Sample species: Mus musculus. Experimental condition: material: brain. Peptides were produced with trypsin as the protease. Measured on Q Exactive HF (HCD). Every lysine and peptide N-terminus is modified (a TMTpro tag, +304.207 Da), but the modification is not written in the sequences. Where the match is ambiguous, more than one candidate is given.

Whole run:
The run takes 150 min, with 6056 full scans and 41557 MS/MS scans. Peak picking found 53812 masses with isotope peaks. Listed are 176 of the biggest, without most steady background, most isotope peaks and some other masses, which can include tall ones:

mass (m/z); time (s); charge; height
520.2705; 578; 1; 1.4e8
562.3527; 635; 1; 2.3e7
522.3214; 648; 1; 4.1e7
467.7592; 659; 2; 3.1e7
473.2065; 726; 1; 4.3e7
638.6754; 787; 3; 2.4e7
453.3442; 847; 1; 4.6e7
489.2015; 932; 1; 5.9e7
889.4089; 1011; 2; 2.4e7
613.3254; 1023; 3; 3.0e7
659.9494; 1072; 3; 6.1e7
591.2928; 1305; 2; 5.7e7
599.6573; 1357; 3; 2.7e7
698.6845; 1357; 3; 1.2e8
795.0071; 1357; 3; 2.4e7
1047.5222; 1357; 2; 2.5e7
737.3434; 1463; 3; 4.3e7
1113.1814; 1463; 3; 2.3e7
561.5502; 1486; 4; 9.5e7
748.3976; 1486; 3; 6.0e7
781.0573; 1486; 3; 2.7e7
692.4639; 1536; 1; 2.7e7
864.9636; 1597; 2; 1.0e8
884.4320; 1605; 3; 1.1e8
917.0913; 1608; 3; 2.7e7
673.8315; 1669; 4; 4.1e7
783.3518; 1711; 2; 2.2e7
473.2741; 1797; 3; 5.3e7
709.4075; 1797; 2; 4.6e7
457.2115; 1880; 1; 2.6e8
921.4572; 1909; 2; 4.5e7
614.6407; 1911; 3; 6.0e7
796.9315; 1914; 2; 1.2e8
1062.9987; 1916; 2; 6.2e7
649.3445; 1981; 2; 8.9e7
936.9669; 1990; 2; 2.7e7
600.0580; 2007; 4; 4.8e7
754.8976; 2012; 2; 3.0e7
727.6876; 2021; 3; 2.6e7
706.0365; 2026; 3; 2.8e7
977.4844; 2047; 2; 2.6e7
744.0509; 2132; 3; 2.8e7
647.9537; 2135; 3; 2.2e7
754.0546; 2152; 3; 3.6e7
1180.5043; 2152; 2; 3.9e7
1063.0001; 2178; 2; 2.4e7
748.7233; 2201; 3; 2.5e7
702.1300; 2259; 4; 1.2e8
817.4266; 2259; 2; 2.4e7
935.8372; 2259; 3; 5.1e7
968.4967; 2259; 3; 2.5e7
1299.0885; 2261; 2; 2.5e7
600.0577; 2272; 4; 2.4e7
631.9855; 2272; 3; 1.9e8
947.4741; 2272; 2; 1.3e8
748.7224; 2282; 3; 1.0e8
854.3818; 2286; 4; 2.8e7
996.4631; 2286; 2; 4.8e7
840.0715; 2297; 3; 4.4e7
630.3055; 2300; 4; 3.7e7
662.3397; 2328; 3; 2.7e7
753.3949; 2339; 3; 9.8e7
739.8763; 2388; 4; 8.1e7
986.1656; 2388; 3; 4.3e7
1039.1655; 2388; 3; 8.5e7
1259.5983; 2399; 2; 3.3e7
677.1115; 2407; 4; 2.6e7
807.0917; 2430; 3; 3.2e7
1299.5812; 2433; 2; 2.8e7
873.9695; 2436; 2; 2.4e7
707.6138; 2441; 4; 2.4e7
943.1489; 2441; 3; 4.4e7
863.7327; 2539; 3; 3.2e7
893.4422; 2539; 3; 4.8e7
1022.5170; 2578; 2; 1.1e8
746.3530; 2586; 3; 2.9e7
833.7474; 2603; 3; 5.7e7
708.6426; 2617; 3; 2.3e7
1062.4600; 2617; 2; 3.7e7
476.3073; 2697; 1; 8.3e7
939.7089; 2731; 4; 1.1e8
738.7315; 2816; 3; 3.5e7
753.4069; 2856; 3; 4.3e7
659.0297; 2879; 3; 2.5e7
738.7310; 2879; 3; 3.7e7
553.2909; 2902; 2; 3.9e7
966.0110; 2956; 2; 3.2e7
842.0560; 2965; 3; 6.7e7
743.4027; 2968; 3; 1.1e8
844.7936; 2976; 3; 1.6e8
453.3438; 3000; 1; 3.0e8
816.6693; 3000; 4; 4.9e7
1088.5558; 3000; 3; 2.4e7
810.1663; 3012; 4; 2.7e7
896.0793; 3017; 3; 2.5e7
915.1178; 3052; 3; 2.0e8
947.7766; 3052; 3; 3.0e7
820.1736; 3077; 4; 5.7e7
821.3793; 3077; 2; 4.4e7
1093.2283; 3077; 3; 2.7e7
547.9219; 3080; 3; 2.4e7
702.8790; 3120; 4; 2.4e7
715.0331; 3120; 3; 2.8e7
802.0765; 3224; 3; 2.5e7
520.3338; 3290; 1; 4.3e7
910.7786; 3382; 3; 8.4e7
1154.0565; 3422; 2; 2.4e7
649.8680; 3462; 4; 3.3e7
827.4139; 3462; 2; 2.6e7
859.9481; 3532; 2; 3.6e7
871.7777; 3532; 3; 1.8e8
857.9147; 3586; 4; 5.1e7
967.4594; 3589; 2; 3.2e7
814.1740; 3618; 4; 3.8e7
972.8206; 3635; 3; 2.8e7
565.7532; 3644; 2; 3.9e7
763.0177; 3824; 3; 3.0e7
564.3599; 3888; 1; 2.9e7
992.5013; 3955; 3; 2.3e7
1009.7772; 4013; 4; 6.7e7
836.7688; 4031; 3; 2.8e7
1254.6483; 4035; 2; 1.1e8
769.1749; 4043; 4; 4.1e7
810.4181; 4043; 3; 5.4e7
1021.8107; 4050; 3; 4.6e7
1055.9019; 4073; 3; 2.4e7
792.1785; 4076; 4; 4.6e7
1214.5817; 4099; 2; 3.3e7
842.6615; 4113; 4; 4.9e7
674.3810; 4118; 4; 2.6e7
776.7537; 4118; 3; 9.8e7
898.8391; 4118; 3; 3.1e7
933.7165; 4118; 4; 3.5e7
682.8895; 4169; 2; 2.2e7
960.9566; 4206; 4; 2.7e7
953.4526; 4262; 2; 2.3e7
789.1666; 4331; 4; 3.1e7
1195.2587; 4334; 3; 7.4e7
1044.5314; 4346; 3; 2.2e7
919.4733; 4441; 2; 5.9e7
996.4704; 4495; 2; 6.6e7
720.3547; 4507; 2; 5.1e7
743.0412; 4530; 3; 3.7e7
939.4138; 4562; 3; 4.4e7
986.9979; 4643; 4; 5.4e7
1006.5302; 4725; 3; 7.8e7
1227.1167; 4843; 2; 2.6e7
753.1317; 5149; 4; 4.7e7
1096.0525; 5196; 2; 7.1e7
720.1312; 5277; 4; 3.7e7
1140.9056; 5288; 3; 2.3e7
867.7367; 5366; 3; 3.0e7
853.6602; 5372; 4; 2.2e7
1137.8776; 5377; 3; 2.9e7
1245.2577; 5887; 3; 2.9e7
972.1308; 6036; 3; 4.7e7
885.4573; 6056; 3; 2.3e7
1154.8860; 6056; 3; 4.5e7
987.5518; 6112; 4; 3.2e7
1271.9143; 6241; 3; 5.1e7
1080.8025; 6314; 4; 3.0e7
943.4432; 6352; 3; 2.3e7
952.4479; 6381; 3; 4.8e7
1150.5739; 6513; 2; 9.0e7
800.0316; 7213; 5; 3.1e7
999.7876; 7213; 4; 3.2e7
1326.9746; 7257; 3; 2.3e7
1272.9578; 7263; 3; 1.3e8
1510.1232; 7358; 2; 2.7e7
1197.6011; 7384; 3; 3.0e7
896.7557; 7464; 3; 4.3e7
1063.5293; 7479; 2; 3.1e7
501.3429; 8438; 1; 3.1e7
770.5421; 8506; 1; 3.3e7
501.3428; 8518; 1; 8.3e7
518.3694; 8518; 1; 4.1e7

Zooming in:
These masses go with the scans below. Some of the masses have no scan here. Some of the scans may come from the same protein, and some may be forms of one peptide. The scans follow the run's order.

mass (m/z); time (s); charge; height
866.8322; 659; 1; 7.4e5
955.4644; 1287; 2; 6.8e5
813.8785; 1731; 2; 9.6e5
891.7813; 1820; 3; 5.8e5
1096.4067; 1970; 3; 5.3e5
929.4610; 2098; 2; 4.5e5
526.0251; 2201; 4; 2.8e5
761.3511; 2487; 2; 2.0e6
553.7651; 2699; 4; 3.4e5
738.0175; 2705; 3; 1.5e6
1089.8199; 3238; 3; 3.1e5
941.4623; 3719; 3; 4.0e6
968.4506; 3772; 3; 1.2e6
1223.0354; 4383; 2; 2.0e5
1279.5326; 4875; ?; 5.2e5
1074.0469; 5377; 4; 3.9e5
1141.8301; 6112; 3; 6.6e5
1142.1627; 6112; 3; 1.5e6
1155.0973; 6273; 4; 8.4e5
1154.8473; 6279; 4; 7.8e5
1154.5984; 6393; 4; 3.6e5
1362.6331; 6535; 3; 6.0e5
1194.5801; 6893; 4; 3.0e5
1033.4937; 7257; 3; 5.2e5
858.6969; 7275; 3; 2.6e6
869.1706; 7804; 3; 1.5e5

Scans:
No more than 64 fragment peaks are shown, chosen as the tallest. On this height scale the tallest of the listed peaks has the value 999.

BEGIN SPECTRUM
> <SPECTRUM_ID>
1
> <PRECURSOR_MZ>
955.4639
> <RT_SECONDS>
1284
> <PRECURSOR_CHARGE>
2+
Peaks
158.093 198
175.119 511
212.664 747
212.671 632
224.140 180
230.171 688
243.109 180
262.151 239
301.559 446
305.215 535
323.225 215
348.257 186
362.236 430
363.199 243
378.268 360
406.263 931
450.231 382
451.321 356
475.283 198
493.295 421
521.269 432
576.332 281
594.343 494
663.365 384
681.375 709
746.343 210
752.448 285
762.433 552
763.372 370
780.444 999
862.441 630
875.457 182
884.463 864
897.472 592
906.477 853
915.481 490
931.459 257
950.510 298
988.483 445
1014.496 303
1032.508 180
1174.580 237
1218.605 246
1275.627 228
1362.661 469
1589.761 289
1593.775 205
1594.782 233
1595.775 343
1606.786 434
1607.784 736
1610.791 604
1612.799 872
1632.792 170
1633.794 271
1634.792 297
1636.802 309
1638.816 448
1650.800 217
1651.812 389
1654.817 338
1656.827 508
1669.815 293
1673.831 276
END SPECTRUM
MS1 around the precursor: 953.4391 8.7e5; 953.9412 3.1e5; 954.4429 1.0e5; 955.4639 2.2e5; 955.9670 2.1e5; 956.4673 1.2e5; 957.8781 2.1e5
Fragment assignments: 175.12: y(1); 262.15: y(2); 363.20: y(3); 450.23: y(4); 521.27: y(5); 763.37: y(7); 862.44: y(8); 406.26: b(1); 493.30: b(2); 594.34: b(3); 681.38: b(4); 780.44: b(5); 158.09: y(1)-NH3; 746.34: y(7)-NH3; 931.46: y(9)-H3PO4; 1032.51: y(10)-H3PO4; 1218.61: y(12)-H3PO4; 475.28: b(2)-H2O; 576.33: b(3)-H2O; 663.37: b(4)-H2O; 762.43: b(5)-H2O; 950.51: b(7)-H3PO4; 378.27: a(1); 752.45: a(5); 906.48: prec-H3PO4 2+; 305.22: cleaved tag
Candidate peptides: {"TSTSVTS[+79.9663]VNQASTSR": "fairly high"}

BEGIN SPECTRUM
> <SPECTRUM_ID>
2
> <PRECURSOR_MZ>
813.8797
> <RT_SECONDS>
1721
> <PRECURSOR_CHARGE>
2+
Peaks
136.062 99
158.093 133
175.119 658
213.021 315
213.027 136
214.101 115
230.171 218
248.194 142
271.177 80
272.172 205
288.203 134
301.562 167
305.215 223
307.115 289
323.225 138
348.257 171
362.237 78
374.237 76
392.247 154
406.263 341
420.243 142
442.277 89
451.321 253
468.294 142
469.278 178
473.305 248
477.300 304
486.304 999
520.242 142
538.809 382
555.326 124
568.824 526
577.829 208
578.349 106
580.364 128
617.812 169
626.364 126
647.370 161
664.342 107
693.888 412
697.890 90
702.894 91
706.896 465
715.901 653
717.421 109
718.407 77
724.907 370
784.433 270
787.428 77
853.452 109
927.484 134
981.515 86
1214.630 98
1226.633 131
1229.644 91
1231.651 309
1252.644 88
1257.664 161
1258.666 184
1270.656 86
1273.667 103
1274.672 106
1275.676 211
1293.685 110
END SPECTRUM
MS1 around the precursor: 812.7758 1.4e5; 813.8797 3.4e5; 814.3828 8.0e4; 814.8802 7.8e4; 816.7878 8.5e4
Fragment assignments: 175.12: y(1); 288.20: y(2); 486.30: y(4); 406.26: b(1); 477.30: b(2); 578.35: b(3); 158.09: y(1)-NH3; 271.18: y(2)-NH3; 468.29: y(4)-H2O; 469.28: y(4)-NH3; 555.33: y(5)-H3PO4; 626.36: y(6)-H3PO4; 784.43: y(8)-H3PO4; 647.37: b(4)-H3PO4; 718.41: b(5)-H3PO4; 305.22: cleaved tag
Candidate peptides: {"TATS[+79.9663]ASAS[+79.9663]PTLR": "fairly high"}

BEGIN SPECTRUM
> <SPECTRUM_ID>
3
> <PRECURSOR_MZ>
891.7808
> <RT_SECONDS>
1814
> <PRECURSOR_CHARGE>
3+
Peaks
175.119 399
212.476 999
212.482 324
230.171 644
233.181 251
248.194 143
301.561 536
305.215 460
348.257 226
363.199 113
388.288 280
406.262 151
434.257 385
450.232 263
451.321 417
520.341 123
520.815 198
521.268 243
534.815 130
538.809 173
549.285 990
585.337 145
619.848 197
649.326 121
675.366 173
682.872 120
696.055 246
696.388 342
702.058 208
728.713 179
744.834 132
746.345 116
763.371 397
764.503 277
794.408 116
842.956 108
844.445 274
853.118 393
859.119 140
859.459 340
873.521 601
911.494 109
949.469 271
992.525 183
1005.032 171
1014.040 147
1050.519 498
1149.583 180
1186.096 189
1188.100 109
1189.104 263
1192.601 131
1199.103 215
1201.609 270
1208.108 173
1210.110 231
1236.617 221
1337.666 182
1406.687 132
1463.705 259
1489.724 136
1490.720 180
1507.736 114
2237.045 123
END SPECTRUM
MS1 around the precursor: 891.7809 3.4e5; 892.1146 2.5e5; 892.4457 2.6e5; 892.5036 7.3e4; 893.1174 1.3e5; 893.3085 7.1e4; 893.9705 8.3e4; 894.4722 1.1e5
Relative to scan 1, the neutral mass is about 763.41 Da heavier. Recurring here: scan 1's y(1), y(3), y(4), y(5) and y(7).
Fragment assignments: 175.12: y(1); 363.20: y(3); 450.23: y(4); 521.27: y(5); 649.33: y(6); 763.37: y(7); 949.47: y(9); 1050.52: y(10); 1149.58: y(11); 1236.62: y(12); 1337.67: y(13); 434.26: b(1); 549.29: b(2); 534.82: b(4) 2+; 585.34: b(5) 2+; 746.35: y(7)-NH3; 1406.69: y(14)-H3PO4; 1014.04: y(17)-H3PO4 2+; 619.85: b(6)-H3PO4 2+; 406.26: a(1); 859.12: prec-H3PO4 3+; 305.22: cleaved tag; 859.46: prec-H3PO4 3+ iso1
Candidate peptides: {"EDSKTS[+79.9663]TSVTSVNQASTSR": "fairly high"}

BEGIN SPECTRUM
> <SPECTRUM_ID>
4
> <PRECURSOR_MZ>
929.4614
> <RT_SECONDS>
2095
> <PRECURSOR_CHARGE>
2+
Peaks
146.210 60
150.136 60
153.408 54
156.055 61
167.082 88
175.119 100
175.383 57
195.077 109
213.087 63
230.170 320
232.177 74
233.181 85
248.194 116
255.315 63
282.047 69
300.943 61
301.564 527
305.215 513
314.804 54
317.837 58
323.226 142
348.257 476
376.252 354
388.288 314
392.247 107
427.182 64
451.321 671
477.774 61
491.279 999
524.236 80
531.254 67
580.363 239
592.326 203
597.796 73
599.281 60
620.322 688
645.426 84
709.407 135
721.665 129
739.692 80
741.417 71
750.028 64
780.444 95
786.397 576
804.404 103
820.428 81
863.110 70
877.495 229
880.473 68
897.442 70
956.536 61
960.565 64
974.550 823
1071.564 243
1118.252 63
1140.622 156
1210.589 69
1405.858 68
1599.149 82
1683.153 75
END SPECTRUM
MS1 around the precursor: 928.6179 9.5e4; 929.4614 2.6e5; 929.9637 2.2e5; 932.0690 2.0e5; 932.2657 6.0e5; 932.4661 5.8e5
Fragment assignments: 451.32: y(1); 580.36: y(2); 709.41: y(3); 780.44: y(4); 877.50: y(5); 974.55: y(6); 376.25: b(1); 491.28: b(2); 620.32: b(3); 956.54: y(6)-H2O; 1140.62: y(8)-H3PO4; 786.40: b(5)-H3PO4; 348.26: a(1); 592.33: a(3); 880.47: prec-H3PO4 2+; 427.18: int(PAEE); 524.24: int(PPAEE); 305.22: cleaved tag
Candidate peptides: {"ADEPS[+79.9663]PPAEEK": "high"}

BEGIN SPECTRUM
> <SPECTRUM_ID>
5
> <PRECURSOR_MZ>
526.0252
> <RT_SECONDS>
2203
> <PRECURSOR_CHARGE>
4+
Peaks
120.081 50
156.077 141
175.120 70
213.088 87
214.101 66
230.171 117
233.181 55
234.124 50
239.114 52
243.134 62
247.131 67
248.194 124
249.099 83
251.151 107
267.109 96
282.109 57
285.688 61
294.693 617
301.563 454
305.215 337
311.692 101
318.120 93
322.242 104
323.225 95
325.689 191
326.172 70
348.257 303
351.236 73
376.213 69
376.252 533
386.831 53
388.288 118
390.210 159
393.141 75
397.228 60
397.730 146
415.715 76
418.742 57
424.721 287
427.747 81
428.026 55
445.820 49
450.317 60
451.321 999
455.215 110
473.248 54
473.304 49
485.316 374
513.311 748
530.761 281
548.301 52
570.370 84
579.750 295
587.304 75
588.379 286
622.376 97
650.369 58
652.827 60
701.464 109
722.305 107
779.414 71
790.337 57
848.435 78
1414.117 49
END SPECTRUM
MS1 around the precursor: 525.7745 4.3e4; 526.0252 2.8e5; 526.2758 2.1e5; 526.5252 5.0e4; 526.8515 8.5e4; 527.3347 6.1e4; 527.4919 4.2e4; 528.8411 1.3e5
Fragment assignments: 451.32: y(1); 588.38: y(2); 294.69: y(2) 2+; 701.46: y(3); 351.24: y(3) 2+; 376.25: b(1); 513.31: b(2); 650.37: b(3); 325.69: b(3) 2+; 779.41: b(4); 390.21: b(4) 2+; 579.75: b(7) 2+; 386.83: b(7) 3+; 570.37: y(2)-H2O; 652.83: y(8)-H2O 2+; 848.44: b(5)-H3PO4; 424.72: b(5)-H3PO4 2+; 473.25: b(6)-H3PO4 2+; 530.76: b(7)-H3PO4 2+; 587.30: b(8)-H3PO4 2+; 348.26: a(1); 485.32: a(2); 622.38: a(3); 213.09: int(PD); 239.11: int(HE-CO); 243.13: int(LE); 249.10: int(HE-H2O); 251.15: int(LH); 267.11: int(HE); 326.17: int(PDL); 455.22: int(PDLE); 305.22: cleaved tag
Candidate peptides: {"AHHES[+79.9663]PDLELHK": "high"}

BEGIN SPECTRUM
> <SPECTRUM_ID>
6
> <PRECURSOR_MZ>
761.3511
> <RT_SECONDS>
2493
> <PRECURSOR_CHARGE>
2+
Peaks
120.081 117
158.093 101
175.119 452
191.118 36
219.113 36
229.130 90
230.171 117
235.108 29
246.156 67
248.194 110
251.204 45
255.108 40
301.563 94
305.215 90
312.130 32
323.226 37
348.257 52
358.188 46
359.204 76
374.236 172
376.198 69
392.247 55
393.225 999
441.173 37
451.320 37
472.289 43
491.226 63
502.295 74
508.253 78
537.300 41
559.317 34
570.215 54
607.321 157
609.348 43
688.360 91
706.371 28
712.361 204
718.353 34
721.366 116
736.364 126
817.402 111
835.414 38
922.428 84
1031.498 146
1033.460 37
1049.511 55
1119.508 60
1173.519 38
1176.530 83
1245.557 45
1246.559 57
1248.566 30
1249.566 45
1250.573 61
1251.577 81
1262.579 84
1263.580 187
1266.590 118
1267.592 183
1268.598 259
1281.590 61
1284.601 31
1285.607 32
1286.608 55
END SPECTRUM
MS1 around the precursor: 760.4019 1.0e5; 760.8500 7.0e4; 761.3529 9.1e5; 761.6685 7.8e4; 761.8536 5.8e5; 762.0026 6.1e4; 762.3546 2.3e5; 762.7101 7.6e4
Fragment assignments: 175.12: y(1); 246.16: y(2); 393.23: y(3); 508.25: y(4); 607.32: y(5); 736.36: y(6); 922.43: y(8); 158.09: y(1)-NH3; 229.13: y(2)-NH3; 376.20: y(3)-NH3; 491.23: y(4)-NH3; 718.35: y(6)-H2O; 1033.46: y(9)-NH3; 502.30: b(2)-H3PO4; 559.32: b(3)-H3PO4; 688.36: b(4)-H3PO4; 817.40: b(5)-H3PO4; 1031.50: b(7)-H3PO4; 712.36: prec-H3PO4 2+; 191.12: int(FA-CO); 219.11: int(FA); 120.08: Imm-F; 305.22: cleaved tag
Candidate peptides: {"S[+79.9663]QGEEVDFAR": "high"}

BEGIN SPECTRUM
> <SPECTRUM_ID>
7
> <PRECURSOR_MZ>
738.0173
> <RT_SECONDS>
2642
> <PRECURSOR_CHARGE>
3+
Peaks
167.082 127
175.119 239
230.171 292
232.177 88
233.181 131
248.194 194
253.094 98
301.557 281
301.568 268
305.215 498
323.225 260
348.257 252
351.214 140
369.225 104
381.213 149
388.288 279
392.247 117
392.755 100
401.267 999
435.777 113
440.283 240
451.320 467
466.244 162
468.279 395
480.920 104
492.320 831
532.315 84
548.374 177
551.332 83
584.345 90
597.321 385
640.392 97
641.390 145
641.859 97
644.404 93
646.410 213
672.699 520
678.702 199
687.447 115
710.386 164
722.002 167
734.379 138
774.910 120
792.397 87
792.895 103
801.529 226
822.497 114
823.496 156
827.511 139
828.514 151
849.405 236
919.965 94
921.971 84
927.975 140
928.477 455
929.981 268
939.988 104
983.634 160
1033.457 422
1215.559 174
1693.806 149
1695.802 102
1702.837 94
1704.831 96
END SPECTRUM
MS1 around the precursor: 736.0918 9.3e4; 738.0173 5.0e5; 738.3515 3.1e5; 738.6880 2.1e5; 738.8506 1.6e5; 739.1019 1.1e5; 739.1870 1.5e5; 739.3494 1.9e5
Fragment assignments: 451.32: y(1); 801.53: y(4); 401.27: y(4) 2+; 468.28: b(1); 597.32: b(2); 734.38: b(3); 849.41: b(4); 687.45: y(3)-NH3; 392.76: y(4)-NH3 2+; 435.78: y(5)-H3PO4 2+; 983.63: y(6)-H3PO4; 492.32: y(6)-H3PO4 2+; 1033.46: b(6)-H3PO4; 440.28: a(1); 351.21: int(PPR); 305.22: cleaved tag
Candidate peptides: {"YEHDS[+79.9663]DLS[+79.9663]PPRK": "high"}

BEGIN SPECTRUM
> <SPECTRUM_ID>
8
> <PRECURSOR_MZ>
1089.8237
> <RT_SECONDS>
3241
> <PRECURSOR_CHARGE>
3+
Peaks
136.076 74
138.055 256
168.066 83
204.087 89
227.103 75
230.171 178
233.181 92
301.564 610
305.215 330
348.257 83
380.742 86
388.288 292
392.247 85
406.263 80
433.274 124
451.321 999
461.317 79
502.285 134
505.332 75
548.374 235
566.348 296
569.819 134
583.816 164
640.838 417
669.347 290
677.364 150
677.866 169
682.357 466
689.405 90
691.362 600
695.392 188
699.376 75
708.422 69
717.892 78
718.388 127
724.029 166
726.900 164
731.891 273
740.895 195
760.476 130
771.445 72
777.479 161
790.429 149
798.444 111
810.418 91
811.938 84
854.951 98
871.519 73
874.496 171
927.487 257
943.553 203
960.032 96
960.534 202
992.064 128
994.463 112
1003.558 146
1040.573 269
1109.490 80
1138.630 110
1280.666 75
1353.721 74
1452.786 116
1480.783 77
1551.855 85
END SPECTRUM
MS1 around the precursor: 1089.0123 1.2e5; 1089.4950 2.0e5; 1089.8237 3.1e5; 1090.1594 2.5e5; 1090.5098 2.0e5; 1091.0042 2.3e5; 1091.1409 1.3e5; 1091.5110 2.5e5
Fragment assignments: 451.32: y(1); 566.35: y(2); 695.39: y(3); 810.42: y(4); 461.32: b(1); 689.41: b(3); 1003.56: b(6); 502.29: b(6) 2+; 583.82: b(7) 2+; 1280.67: b(8); 640.84: b(8) 2+; 691.36: b(9) 2+; 1480.78: b(10); 740.90: b(10) 2+; 790.43: b(11) 2+; 854.95: b(12) 2+; 994.46: y(6)-H3PO4; 1109.49: y(7)-H3PO4; 771.45: b(4)-NH3; 682.36: b(9)-H2O 2+; 731.89: b(10)-H2O 2+; 1452.79: a(10); 136.08: Imm-Y; 305.22: cleaved tag
Candidate peptides: {"RNNVTNYNTVVEANS[+79.9663]DS[+79.9663]DDEDK": "high"}

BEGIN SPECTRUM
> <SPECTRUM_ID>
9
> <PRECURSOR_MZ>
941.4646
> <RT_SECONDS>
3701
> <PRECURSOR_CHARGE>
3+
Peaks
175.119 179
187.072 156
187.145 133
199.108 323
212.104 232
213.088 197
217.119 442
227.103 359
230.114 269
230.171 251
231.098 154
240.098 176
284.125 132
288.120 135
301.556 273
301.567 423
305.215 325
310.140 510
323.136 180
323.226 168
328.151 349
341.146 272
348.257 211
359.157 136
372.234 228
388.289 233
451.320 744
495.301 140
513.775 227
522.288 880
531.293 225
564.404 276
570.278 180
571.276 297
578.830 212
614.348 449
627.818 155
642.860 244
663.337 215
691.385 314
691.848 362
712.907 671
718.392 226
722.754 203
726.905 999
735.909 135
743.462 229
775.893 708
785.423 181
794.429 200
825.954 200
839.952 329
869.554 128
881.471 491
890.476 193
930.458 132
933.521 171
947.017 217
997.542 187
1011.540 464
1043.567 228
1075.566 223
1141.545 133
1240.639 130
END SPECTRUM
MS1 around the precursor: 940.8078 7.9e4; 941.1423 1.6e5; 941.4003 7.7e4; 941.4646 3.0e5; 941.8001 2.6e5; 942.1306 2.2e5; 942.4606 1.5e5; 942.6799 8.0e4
Fragment assignments: 217.12: y(2); 1141.55: b(7); 571.28: b(7) 2+; 627.82: b(8) 2+; 663.34: b(9) 2+; 691.85: b(10) 2+; 775.89: b(12) 2+; 199.11: y(2)-H2O; 743.46: b(4)-H3PO4; 372.23: b(4)-H3PO4 2+; 1043.57: b(7)-H3PO4; 522.29: b(7)-H3PO4 2+; 578.83: b(8)-H3PO4 2+; 614.35: b(9)-H3PO4 2+; 642.86: b(10)-H3PO4 2+; 691.39: b(11)-H3PO4 2+; 726.91: b(12)-H3PO4 2+; 839.95: b(14)-H3PO4 2+; 890.48: b(15)-H3PO4 2+; 930.46: b(15)-H2O 2+; 947.02: b(16)-H3PO4 2+; 1011.54: b(17)-H3PO4 2+; 1075.57: b(18)-H3PO4 2+; 187.07: int(EG); 212.10: int(QT-H2O); 213.09: int(ET-H2O); 227.10: int(PE); 230.11: int(QT); 231.10: int(ET); 288.12: int(TEG); 310.14: int(PET-H2O); 328.15: int(PET); 341.15: int(EQT-H2O); 359.16: int(EQT); 570.28: int(PETLE); 305.22: cleaved tag
Candidate peptides: {"RRGS[+79.9663]GQDLAGPAPETLEQTEGATP": "high"}

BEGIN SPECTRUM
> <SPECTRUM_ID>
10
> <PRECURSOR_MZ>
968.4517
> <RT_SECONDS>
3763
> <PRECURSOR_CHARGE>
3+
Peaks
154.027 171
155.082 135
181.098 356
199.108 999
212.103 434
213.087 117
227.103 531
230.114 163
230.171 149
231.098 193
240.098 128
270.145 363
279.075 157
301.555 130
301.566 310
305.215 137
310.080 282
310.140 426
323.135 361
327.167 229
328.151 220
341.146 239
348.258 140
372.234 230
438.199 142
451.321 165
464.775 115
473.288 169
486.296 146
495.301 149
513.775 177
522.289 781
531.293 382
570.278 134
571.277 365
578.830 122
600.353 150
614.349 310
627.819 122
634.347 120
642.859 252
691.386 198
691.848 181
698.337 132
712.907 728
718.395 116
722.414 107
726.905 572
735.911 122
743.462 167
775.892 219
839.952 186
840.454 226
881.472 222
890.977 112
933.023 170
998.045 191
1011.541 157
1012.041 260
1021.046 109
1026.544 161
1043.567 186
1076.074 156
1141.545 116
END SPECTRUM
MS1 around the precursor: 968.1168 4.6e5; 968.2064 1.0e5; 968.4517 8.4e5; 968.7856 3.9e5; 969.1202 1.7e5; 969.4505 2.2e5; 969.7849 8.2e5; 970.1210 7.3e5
Fragment assignments: 1141.55: b(7); 571.28: b(7) 2+; 627.82: b(8) 2+; 691.85: b(10) 2+; 775.89: b(12) 2+; 199.11: y(2)-H3PO4; 279.08: y(2)-H2O; 270.15: y(3)-H3PO4; 327.17: y(4)-H3PO4; 743.46: b(4)-H3PO4; 372.23: b(4)-H3PO4 2+; 464.78: b(6)-H3PO4 2+; 1043.57: b(7)-H3PO4; 522.29: b(7)-H3PO4 2+; 578.83: b(8)-H3PO4 2+; 614.35: b(9)-H3PO4 2+; 642.86: b(10)-H3PO4 2+; 691.39: b(11)-H3PO4 2+; 726.91: b(12)-H3PO4 2+; 839.95: b(14)-H3PO4 2+; 1011.54: b(17)-H3PO4 2+; 310.08: int(GAT[+79.9663]); 310.14: int(PET-H2O); 328.15: int(PET); 570.28: int(PETLE); 698.34: int(PETLEQ); 305.22: cleaved tag; 840.45: b(14)-H3PO4 2+ iso1; 1012.04: b(17)-H3PO4 2+ iso1
Candidate peptides: {"RRGS[+79.9663]GQDLAGPAPETLEQTEGAT[+79.9663]P picked at isotope +1": "high"}

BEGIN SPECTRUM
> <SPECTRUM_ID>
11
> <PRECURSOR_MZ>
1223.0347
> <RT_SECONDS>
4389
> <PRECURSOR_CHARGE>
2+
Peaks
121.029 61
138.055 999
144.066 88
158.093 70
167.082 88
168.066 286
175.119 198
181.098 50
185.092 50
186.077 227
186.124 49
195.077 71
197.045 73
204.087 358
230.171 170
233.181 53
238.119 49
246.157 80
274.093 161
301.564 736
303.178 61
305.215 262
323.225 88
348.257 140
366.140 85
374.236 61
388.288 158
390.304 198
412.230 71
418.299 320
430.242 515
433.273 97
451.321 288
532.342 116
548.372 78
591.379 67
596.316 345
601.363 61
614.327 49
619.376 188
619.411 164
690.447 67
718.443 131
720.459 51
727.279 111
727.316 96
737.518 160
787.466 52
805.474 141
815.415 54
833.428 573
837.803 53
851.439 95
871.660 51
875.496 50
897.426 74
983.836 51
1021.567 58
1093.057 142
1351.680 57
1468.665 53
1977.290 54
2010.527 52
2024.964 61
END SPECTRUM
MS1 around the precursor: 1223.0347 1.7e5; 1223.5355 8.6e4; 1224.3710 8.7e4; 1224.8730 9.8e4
Fragment assignments: 175.12: y(1); 246.16: y(2); 430.24: y(4); 418.30: b(1); 532.34: b(2); 619.38: b(3); 718.44: b(4); 805.47: b(5); 158.09: y(1)-NH3; 412.23: y(4)-H2O; 596.32: y(6)-H3PO4; 897.43: y(9)-H3PO4; 601.36: b(3)-H2O; 787.47: b(5)-H2O; 1351.68: b(10)-H3PO4; 390.30: a(1); 591.38: a(3); 690.45: a(4); 305.22: cleaved tag
Candidate peptides: {"INSVSS[+79.9663]QFSDGPM[+15.9949]PS[+79.9663]PSAR picked at isotope +1": "low", "INSVSSQFS[+79.9663]DGPM[+15.9949]PS[+79.9663]PSAR picked at isotope +1": "very low"}
Same sequence; the site is what is uncertain.

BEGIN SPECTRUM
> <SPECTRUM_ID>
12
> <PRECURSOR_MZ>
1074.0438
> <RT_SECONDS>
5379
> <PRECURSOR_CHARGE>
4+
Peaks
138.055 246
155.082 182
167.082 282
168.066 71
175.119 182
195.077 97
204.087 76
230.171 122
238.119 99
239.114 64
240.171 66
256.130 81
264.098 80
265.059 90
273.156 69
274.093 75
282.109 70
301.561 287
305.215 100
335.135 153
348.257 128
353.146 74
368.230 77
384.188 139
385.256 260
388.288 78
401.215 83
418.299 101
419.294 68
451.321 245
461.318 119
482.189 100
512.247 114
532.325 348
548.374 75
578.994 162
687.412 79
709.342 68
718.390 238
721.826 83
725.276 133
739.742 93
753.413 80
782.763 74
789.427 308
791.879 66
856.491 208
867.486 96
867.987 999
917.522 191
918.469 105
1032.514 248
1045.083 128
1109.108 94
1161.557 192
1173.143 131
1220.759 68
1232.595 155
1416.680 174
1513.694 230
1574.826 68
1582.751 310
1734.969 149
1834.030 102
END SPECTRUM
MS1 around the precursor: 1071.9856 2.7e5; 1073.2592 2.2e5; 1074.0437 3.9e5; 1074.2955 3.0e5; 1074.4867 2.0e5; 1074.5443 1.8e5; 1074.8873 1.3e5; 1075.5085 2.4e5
Fragment assignments: 175.12: y(1); 385.26: y(3); 532.33: y(4); 718.39: y(6); 789.43: y(7); 918.47: y(8); 1032.51: y(9); 1161.56: y(10); 1232.60: y(11); 1416.68: y(13); 461.32: b(1); 687.41: b(3); 1220.76: b(5); 1734.97: b(11); 867.99: b(11) 2+; 578.99: b(11) 3+; 1834.03: b(12); 917.52: b(12) 2+; 1045.08: b(15) 2+; 1109.11: b(16) 2+; 739.74: b(16) 3+; 1173.14: b(17) 2+; 368.23: y(3)-NH3; 1582.75: y(15)-H3PO4; 791.88: y(15)-H3PO4 2+; 155.08: int(PG); 238.12: int(PSA-H2O); 256.13: int(PSA); 265.06: int(PS[+79.9663]); 384.19: int(PSAQ); 512.25: int(PSAQQ); 305.22: cleaved tag
Candidate peptides: {"RPETKPGSTGDVPSAQQPGIPS[+79.9663]PSAENEAGEFPLR picked at isotope +1": "high"}

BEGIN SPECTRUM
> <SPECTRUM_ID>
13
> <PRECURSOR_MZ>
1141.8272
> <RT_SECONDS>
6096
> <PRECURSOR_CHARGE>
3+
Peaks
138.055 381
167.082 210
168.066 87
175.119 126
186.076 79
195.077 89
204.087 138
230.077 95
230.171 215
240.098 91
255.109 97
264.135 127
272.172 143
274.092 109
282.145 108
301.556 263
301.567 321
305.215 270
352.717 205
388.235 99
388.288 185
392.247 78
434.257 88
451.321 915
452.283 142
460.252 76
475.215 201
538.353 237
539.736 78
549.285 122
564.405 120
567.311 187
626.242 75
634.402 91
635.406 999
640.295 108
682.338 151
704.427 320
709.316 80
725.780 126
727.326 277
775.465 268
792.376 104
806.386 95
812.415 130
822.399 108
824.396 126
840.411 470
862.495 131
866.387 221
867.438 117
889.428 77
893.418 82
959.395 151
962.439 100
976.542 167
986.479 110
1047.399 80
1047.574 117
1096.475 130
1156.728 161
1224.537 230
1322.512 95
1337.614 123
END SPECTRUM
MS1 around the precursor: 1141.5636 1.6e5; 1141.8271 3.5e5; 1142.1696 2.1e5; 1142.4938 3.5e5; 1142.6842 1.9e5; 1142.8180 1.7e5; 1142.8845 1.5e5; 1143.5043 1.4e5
Fragment assignments: 451.32: y(1); 538.35: y(2); 635.41: y(3); 452.28: b(1); 567.31: b(2); 682.34: b(3); 1322.51: b(8); 704.43: y(4)-H3PO4; 352.72: y(4)-H3PO4 2+; 775.47: y(5)-H3PO4; 388.24: y(5)-H3PO4 2+; 862.50: y(6)-H3PO4; 976.54: y(7)-H3PO4; 1047.57: y(8)-H3PO4; 866.39: b(5)-H3PO4; 1047.40: b(6)-H2O; 1096.48: b(7)-H3PO4; 1224.54: b(8)-H3PO4; 1337.61: b(9)-H3PO4; 230.08: int(DN); 305.22: cleaved tag
Candidate peptides: {"FDDS[+79.9663]DTEQIAEEGDDNLANSAS[+79.9663]PSK": "fairly high", "FDDSDT[+79.9663]EQIAEEGDDNLANSAS[+79.9663]PSK": "very low"}
Same sequence; the site is what is uncertain.

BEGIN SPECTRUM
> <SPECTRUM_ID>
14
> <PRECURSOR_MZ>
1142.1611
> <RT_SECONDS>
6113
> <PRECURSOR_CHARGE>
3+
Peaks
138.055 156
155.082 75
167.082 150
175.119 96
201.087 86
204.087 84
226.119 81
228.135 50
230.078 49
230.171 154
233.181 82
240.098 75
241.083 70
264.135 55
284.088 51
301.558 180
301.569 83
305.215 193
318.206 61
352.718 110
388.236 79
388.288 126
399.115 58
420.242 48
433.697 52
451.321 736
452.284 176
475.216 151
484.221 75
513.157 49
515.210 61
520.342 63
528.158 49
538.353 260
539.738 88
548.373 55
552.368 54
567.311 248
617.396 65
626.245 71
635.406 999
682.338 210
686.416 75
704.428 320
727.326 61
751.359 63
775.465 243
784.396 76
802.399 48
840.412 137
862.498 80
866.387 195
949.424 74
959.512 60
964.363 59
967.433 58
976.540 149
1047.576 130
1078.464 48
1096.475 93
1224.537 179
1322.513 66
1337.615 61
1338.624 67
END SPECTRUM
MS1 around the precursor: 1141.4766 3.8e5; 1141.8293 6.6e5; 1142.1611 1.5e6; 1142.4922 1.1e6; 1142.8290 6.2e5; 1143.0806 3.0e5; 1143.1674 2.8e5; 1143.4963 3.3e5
Fragment assignments: 451.32: y(1); 538.35: y(2); 635.41: y(3); 318.21: y(3) 2+; 802.40: y(4); 452.28: b(1); 567.31: b(2); 682.34: b(3); 964.36: b(5); 1322.51: b(8); 520.34: y(2)-H2O; 617.40: y(3)-H2O; 704.43: y(4)-H3PO4; 784.40: y(4)-H2O; 352.72: y(4)-H3PO4 2+; 775.47: y(5)-H3PO4; 388.24: y(5)-H3PO4 2+; 862.50: y(6)-H3PO4; 976.54: y(7)-H3PO4; 1047.58: y(8)-H3PO4; 751.36: b(4)-H3PO4; 866.39: b(5)-H3PO4; 967.43: b(6)-H3PO4; 1096.48: b(7)-H3PO4; 1224.54: b(8)-H3PO4; 1337.62: b(9)-H3PO4; 201.09: int(AE); 228.14: int(NL); 230.08: int(DN); 305.22: cleaved tag; 1338.62: b(9)-H3PO4 iso1
Candidate peptides: {"FDDS[+79.9663]DTEQIAEEGDDNLANSAS[+79.9663]PSK picked at isotope +1": "fairly high", "FDDS[+79.9663]DTEQIAEEGDDN[+0.9840]LANSAS[+79.9663]PSK": "very low"}
The extra dalton could be deamidation or an isotope peak.

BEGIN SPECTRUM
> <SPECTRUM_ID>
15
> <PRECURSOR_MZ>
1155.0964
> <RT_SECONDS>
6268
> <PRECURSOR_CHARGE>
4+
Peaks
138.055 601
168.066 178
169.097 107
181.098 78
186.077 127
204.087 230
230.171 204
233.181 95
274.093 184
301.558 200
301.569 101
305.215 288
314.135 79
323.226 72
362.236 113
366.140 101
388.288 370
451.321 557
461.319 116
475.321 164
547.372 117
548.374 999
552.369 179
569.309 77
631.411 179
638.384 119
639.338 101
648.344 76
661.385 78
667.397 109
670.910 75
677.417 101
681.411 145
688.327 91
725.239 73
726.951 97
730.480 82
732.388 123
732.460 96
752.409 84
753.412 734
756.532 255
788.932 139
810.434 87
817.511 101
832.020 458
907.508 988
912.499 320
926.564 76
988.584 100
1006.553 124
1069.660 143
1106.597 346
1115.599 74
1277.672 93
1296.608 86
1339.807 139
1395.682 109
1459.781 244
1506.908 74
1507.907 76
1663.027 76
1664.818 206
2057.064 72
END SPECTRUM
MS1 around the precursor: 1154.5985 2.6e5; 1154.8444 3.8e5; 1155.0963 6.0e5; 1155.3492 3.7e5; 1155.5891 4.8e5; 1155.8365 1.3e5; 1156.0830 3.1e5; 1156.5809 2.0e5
Fragment assignments: 451.32: y(1); 552.37: y(2); 681.41: y(3); 907.51: y(5); 1339.81: y(6); 726.95: y(7) 2+; 1663.03: y(9); 832.02: y(9) 2+; 988.58: y(12) 2+; 461.32: b(1); 667.40: b(3)-H2O; 912.50: b(6)-H3PO4; 569.31: b(8)-H3PO4 2+; 648.34: b(10)-H3PO4 2+; 688.33: b(10)-H2O 2+; 732.39: b(12)-H3PO4 2+; 788.93: b(13)-H3PO4 2+; 314.14: int(PTD); 756.53: int(PILK); 305.22: cleaved tag
Candidate peptides: {"RHSGTS[+79.9663]PQASPALLTEEGS[+79.9663]PTAPTDPILKPEETK picked at isotope +2": "low", "RHS[+79.9663]GTSPQASPALLTEEGS[+79.9663]PTAPTDPILKPEETK picked at isotope +2": "very low", "RHSGTS[+79.9663]PQASPALLT[+79.9663]EEGSPTAPTDPILKPEETK picked at isotope +2": "very low", "RHSGTS[+79.9663]PQASPALLTEEGSPT[+79.9663]APTDPILKPEETK picked at isotope +2": "very low"}
Same sequence; the site is what is uncertain.

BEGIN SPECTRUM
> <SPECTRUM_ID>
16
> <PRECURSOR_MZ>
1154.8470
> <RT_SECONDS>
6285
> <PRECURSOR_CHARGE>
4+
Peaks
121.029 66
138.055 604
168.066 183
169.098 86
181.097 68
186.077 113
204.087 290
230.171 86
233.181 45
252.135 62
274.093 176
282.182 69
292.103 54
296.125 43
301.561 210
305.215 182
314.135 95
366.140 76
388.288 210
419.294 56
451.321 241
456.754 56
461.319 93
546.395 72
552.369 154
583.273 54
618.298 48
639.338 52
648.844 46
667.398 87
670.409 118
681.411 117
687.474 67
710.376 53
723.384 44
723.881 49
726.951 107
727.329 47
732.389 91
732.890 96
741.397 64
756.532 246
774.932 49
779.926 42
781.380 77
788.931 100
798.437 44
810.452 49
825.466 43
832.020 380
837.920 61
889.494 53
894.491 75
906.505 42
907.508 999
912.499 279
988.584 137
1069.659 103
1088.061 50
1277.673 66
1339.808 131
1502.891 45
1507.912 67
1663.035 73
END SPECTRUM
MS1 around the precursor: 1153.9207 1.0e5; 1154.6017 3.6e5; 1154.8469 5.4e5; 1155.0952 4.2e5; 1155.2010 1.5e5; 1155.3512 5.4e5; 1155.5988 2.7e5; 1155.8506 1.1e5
Fragment assignments: 451.32: y(1); 552.37: y(2); 681.41: y(3); 810.45: y(4); 907.51: y(5); 1339.81: y(6); 670.41: y(6) 2+; 726.95: y(7) 2+; 1663.04: y(9); 832.02: y(9) 2+; 988.58: y(12) 2+; 461.32: b(1); 618.30: b(8) 2+; 781.38: b(12) 2+; 837.92: b(13) 2+; 889.49: y(5)-H2O; 667.40: b(3)-H2O; 825.47: b(5)-H2O; 912.50: b(6)-H3PO4; 456.75: b(6)-H3PO4 2+; 732.39: b(12)-H3PO4 2+; 788.93: b(13)-H3PO4 2+; 169.10: int(PA); 282.18: int(PAL); 296.13: int(PTD-H2O); 314.14: int(PTD); 546.40: int(LK); 583.27: int(PTAPTD); 756.53: int(PILK); 305.22: cleaved tag; 732.89: b(12)-H3PO4 2+ iso1
Candidate peptides: {"RHSGTS[+79.9663]PQASPALLTEEGS[+79.9663]PTAPTDPILKPEETK picked at isotope +1": "low", "RHS[+79.9663]GTSPQASPALLTEEGS[+79.9663]PTAPTDPILKPEETK picked at isotope +1": "very low", "RHSGT[+79.9663]SPQASPALLTEEGS[+79.9663]PTAPTDPILKPEETK picked at isotope +1": "very low", "RHSGTS[+79.9663]PQASPALLT[+79.9663]EEGSPTAPTDPILKPEETK picked at isotope +1": "very low"}
Same sequence; the site is what is uncertain.

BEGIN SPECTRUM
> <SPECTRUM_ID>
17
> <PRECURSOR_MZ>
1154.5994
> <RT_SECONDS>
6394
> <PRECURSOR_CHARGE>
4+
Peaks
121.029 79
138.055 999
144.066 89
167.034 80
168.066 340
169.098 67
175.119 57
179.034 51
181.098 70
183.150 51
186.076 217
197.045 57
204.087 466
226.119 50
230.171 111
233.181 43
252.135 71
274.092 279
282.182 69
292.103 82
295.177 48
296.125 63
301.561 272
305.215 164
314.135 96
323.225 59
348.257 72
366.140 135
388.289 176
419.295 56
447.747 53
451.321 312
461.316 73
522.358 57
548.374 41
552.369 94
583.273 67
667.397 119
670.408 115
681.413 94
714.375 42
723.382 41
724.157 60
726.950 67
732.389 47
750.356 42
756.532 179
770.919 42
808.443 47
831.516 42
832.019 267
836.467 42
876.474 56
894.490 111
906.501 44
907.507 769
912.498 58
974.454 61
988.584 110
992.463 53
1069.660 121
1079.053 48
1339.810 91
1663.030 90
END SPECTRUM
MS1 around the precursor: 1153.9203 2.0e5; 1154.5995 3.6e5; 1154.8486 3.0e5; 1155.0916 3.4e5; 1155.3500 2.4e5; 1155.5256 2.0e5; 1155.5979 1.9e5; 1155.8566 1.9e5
Fragment assignments: 451.32: y(1); 552.37: y(2); 681.41: y(3); 907.51: y(5); 1339.81: y(6); 670.41: y(6) 2+; 726.95: y(7) 2+; 1663.03: y(9); 832.02: y(9) 2+; 988.58: y(12) 2+; 461.32: b(1); 667.40: b(3)-H2O; 912.50: b(6)-H3PO4; 992.46: b(6)-H2O; 732.39: b(12)-H3PO4 2+; 282.18: int(PAL); 296.13: int(PTD-H2O); 314.14: int(PTD); 583.27: int(PTAPTD); 756.53: int(PILK); 305.22: cleaved tag
Candidate peptides: {"RHSGTS[+79.9663]PQASPALLTEEGS[+79.9663]PTAPTDPILKPEETK": "very low", "RHS[+79.9663]GTSPQASPALLTEEGS[+79.9663]PTAPTDPILKPEETK": "very low", "RHSGTSPQAS[+79.9663]PALLTEEGS[+79.9663]PTAPTDPILKPEETK": "very low", "RHSGTS[+79.9663]PQASPALLT[+79.9663]EEGSPTAPTDPILKPEETK": "very low"}
Same sequence; the site is what is uncertain.

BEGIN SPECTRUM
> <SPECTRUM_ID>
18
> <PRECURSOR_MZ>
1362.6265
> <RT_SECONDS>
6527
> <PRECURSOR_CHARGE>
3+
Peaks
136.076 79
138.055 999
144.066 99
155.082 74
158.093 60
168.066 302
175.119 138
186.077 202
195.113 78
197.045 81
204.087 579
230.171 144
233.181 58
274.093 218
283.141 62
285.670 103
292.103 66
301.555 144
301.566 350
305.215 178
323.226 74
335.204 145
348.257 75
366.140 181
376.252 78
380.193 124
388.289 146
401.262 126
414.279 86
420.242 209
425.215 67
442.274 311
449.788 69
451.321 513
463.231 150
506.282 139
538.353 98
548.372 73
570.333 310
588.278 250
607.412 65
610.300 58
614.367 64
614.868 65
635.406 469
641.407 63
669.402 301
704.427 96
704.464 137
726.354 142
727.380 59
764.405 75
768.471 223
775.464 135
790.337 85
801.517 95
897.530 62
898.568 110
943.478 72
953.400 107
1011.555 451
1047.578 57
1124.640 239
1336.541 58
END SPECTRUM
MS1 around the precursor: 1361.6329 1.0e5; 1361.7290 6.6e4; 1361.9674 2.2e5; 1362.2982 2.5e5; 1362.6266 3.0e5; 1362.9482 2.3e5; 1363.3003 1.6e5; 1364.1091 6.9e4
Fragment assignments: 451.32: y(1); 538.35: y(2); 635.41: y(3); 420.24: b(1); 614.37: b(5) 2+; 704.43: y(4)-H3PO4; 775.46: y(5)-H3PO4; 1047.58: y(8)-H3PO4; 305.22: cleaved tag; 614.87: b(5) 2+ iso1
Candidate peptides: {"DIKFDDS[+79.9663]DTEQIAEEGDDNLANSAS[+79.9663]PSK picked at isotope +2": "low", "DIKFDDSDT[+79.9663]EQIAEEGDDNLANSAS[+79.9663]PSK picked at isotope +2": "very low"}
Same sequence; the site is what is uncertain.

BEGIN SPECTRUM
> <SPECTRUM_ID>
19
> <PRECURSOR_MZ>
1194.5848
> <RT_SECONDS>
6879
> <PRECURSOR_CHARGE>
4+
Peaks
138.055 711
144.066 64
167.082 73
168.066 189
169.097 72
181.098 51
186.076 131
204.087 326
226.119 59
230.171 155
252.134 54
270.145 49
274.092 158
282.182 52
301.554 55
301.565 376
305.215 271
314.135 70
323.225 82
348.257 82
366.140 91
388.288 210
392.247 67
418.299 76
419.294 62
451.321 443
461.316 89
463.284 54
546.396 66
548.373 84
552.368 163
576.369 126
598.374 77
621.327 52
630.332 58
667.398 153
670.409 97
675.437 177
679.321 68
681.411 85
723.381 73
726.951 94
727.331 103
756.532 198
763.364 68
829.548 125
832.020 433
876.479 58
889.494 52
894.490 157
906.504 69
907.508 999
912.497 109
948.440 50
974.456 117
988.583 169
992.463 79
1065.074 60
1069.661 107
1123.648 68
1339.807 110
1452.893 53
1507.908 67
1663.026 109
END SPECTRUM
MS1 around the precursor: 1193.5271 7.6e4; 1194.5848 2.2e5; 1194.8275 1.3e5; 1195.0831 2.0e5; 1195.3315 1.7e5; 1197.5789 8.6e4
Fragment assignments: 451.32: y(1); 552.37: y(2); 681.41: y(3); 907.51: y(5); 1339.81: y(6); 670.41: y(6) 2+; 1452.89: y(7); 726.95: y(7) 2+; 1663.03: y(9); 832.02: y(9) 2+; 988.58: y(12) 2+; 461.32: b(1); 598.37: b(2); 889.49: y(5)-H2O; 667.40: b(3)-H3PO4; 992.46: b(6)-H3PO4; 252.13: int(PTA-H2O); 270.15: int(PTA); 282.18: int(PAL); 314.14: int(PTD); 756.53: int(PILK); 305.22: cleaved tag
Candidate peptides: {"RHS[+79.9663]GTS[+79.9663]PQAS[+79.9663]PALLTEEGS[+79.9663]PTAPTDPILKPEETK": "very low", "RHSGTS[+79.9663]PQAS[+79.9663]PALLT[+79.9663]EEGS[+79.9663]PTAPTDPILKPEETK": "very low", "RHS[+79.9663]GTSPQAS[+79.9663]PALLT[+79.9663]EEGS[+79.9663]PTAPTDPILKPEETK": "very low", "RHSGTS[+79.9663]PQAS[+79.9663]PALLTEEGS[+79.9663]PT[+79.9663]APTDPILKPEETK": "very low"}
Same sequence; the site is what is uncertain.

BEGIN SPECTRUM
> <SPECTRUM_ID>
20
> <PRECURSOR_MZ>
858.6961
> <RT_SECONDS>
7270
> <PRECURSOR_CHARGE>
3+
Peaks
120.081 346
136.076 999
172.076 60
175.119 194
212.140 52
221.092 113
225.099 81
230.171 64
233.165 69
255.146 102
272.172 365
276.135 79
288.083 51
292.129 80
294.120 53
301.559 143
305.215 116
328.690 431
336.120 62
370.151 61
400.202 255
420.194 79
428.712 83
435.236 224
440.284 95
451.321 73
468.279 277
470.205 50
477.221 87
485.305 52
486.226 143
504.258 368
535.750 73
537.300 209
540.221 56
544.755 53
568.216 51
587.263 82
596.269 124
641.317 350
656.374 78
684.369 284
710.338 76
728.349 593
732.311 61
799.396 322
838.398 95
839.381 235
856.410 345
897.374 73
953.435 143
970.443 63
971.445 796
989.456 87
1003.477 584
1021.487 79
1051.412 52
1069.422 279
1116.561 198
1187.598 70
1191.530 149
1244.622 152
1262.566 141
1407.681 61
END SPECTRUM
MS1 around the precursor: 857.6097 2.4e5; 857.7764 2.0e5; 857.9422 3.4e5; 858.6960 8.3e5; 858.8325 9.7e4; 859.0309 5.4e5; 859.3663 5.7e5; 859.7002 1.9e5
Fragment assignments: 175.12: y(1); 272.17: y(2); 435.24: y(3); 370.15: y(5) 2+; 468.28: b(1); 897.37: b(4); 1069.42: b(6); 255.15: y(2)-NH3; 504.26: y(4)-H3PO4; 641.32: y(5)-H3PO4; 728.35: y(6)-H3PO4; 428.71: y(7)-H3PO4 2+; 1003.48: y(8)-H3PO4; 1116.56: y(9)-H3PO4; 1187.60: y(10)-H3PO4; 1244.62: y(11)-H3PO4; 1407.68: y(12)-H3PO4; 537.30: b(2)-H3PO4; 684.37: b(3)-H3PO4; 799.40: b(4)-H3PO4; 856.41: b(5)-H3PO4; 971.45: b(6)-H3PO4; 1051.41: b(6)-H2O; 1191.53: b(8)-H3PO4; 1262.57: b(9)-H3PO4; 440.28: a(1); 221.09: int(YG); 225.10: int(SH); 276.14: int(FQ); 288.08: int(DGD); 292.13: int(YGA); 336.12: int(GDY); 120.08: Imm-F; 136.08: Imm-Y; 305.22: cleaved tag
Candidate peptides: {"YS[+79.9663]FDGDYGALFQSHS[+79.9663]YPR": "high"}

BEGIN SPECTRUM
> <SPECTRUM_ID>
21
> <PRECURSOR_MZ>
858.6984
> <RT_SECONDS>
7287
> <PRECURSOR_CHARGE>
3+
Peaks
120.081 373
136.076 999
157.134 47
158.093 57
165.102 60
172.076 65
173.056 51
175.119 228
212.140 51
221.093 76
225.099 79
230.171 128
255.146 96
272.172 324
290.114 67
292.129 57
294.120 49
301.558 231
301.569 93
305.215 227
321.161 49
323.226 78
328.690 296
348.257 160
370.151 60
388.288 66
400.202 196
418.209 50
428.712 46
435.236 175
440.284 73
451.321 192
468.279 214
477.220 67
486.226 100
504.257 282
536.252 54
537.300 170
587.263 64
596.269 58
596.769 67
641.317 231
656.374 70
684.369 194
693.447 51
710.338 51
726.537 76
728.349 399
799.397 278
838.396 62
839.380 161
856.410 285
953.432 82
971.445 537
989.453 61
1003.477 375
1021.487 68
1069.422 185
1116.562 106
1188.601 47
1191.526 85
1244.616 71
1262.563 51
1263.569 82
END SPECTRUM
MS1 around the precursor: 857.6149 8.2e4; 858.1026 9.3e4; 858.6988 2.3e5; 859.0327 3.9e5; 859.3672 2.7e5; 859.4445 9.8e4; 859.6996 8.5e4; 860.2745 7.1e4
Same precursor as scan 20 and at about the same time. Recurring here: scan 20's b(1), b(6), y(1), y(2), y(3) and y(5) 2+.
Fragment assignments: 175.12: y(1); 272.17: y(2); 435.24: y(3); 370.15: y(5) 2+; 468.28: b(1); 1069.42: b(6); 158.09: y(1)-NH3; 255.15: y(2)-NH3; 418.21: y(3)-NH3; 504.26: y(4)-H3PO4; 641.32: y(5)-H3PO4; 321.16: y(5)-H3PO4 2+; 728.35: y(6)-H3PO4; 428.71: y(7)-H3PO4 2+; 1003.48: y(8)-H3PO4; 1116.56: y(9)-H3PO4; 1244.62: y(11)-H3PO4; 537.30: b(2)-H3PO4; 684.37: b(3)-H3PO4; 799.40: b(4)-H3PO4; 856.41: b(5)-H3PO4; 971.45: b(6)-H3PO4; 1191.53: b(8)-H3PO4; 1262.56: b(9)-H3PO4; 440.28: a(1); 173.06: int(DG); 221.09: int(YG); 225.10: int(SH); 292.13: int(YGA); 120.08: Imm-F; 136.08: Imm-Y; 305.22: cleaved tag
Candidate peptides: {"YS[+79.9663]FDGDYGALFQSHS[+79.9663]YPR": "high"}

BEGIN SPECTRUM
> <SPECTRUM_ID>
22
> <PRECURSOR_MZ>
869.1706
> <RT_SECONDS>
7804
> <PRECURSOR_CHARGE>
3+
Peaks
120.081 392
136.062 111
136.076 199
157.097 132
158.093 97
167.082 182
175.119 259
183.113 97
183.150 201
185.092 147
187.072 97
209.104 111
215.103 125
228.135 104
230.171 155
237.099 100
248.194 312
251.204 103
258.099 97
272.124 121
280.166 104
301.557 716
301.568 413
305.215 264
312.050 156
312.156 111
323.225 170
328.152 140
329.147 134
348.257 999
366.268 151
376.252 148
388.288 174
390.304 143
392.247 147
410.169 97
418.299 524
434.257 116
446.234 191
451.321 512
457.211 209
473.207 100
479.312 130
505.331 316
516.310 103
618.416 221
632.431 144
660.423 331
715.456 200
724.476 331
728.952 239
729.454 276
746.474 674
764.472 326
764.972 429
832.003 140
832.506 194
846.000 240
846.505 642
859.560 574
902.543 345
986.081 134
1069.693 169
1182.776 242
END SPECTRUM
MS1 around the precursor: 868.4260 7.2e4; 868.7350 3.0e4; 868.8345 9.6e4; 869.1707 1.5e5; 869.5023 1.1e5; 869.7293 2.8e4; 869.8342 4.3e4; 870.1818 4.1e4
Fragment assignments: 418.30: b(1); 505.33: b(2); 618.42: b(3); 746.47: b(4); 859.56: b(5); 1069.69: b(7); 1182.78: b(8); 660.42: b(9) 2+; 728.95: b(10) 2+; 764.47: b(11) 2+; 846.00: b(12) 2+; 902.54: b(13) 2+; 729.45: b(4)-NH3; 986.08: b(15)-NH3 2+; 390.30: a(1); 228.14: int(IGG); 272.12: int(GVD); 329.15: int(GGVD); 136.08: Imm-Y; 305.22: cleaved tag; 764.97: b(11) 2+ iso1
Candidate peptides: {"LSLQLPILHHAYLPSIGGVDAS": "fairly high"}

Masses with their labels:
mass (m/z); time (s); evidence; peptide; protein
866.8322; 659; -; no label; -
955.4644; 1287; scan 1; TSTSVTS[+79.9663]VNQASTSR; Gabbr2
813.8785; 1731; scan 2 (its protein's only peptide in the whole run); TATS[+79.9663]ASAS[+79.9663]PTLR; Dnajc6 (rests on one peptide)
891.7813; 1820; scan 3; EDSKTS[+79.9663]TSVTSVNQASTSR; Gabbr2
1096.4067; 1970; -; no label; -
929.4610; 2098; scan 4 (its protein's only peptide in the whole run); ADEPS[+79.9663]PPAEEK; Gtf3c4 (rests on one peptide)
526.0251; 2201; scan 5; AHHES[+79.9663]PDLELHK; Bud13
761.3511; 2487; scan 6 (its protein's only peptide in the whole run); S[+79.9663]QGEEVDFAR; Ddah1 (rests on one peptide)
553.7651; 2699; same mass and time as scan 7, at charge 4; YEHDS[+79.9663]DLS[+79.9663]PPRK; Bud13
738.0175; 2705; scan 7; YEHDS[+79.9663]DLS[+79.9663]PPRK; Bud13
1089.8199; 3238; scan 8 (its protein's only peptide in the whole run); RNNVTNYNTVVEANS[+79.9663]DS[+79.9663]DDEDK; Zeb1 (rests on one peptide)
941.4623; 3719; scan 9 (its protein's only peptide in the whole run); RRGS[+79.9663]GQDLAGPAPETLEQTEGATP; Pde7b (rests on one peptide)
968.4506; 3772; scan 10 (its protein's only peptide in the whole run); RRGS[+79.9663]GQDLAGPAPETLEQTEGAT[+79.9663]P picked at isotope +1; Pde7b (rests on one peptide)
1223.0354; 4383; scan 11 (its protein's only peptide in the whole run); INSVSS[+79.9663]QFSDGPM[+15.9949]PS[+79.9663]PSAR picked at isotope +1 (site uncertain); Ptprn2 (rests on one peptide)
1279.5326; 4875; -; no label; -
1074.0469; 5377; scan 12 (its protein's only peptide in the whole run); RPETKPGSTGDVPSAQQPGIPS[+79.9663]PSAENEAGEFPLR picked at isotope +1; Rftn1 (rests on one peptide)
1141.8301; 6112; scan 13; FDDS[+79.9663]DTEQIAEEGDDNLANSAS[+79.9663]PSK (site uncertain); Pikfyve
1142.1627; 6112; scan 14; FDDS[+79.9663]DTEQIAEEGDDNLANSAS[+79.9663]PSK picked at isotope +1; Pikfyve
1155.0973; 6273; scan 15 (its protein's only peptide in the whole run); RHSGTS[+79.9663]PQASPALLTEEGS[+79.9663]PTAPTDPILKPEETK picked at isotope +2 (only a guess); Lmtk2, if the peptide is right (rests on one peptide)
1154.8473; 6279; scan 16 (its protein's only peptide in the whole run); RHSGTS[+79.9663]PQASPALLTEEGS[+79.9663]PTAPTDPILKPEETK picked at isotope +1 (only a guess); Lmtk2, if the peptide is right (rests on one peptide)
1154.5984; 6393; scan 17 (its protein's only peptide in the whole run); RHSGTS[+79.9663]PQASPALLTEEGS[+79.9663]PTAPTDPILKPEETK (only a guess); Lmtk2, if the peptide is right (rests on one peptide)
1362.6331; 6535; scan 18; DIKFDDS[+79.9663]DTEQIAEEGDDNLANSAS[+79.9663]PSK picked at isotope +2 (uncertain); Pikfyve, if the peptide is right
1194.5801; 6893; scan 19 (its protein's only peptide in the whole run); RHS[+79.9663]GTS[+79.9663]PQAS[+79.9663]PALLTEEGS[+79.9663]PTAPTDPILKPEETK (only a guess); Lmtk2, if the peptide is right (rests on one peptide)
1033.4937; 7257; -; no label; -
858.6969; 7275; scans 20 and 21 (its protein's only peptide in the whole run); YS[+79.9663]FDGDYGALFQSHS[+79.9663]YPR; Lrfn1 (rests on one peptide)
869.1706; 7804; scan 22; LSLQLPILHHAYLPSIGGVDAS; Gabbr2

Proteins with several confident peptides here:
- Scans 1, 3 and 22: 3 peptides of Gamma-aminobutyric acid type B receptor subunit 2 (Gabbr2, Q80T41). These scans cover residues 768-786 and 891-912 of its 940 residues.
- Scans 5 and 7: 2 peptides of BUD13 homolog (Bud13, Q8R149). These scans cover residues 293-304 and 337-348 of its 637 residues.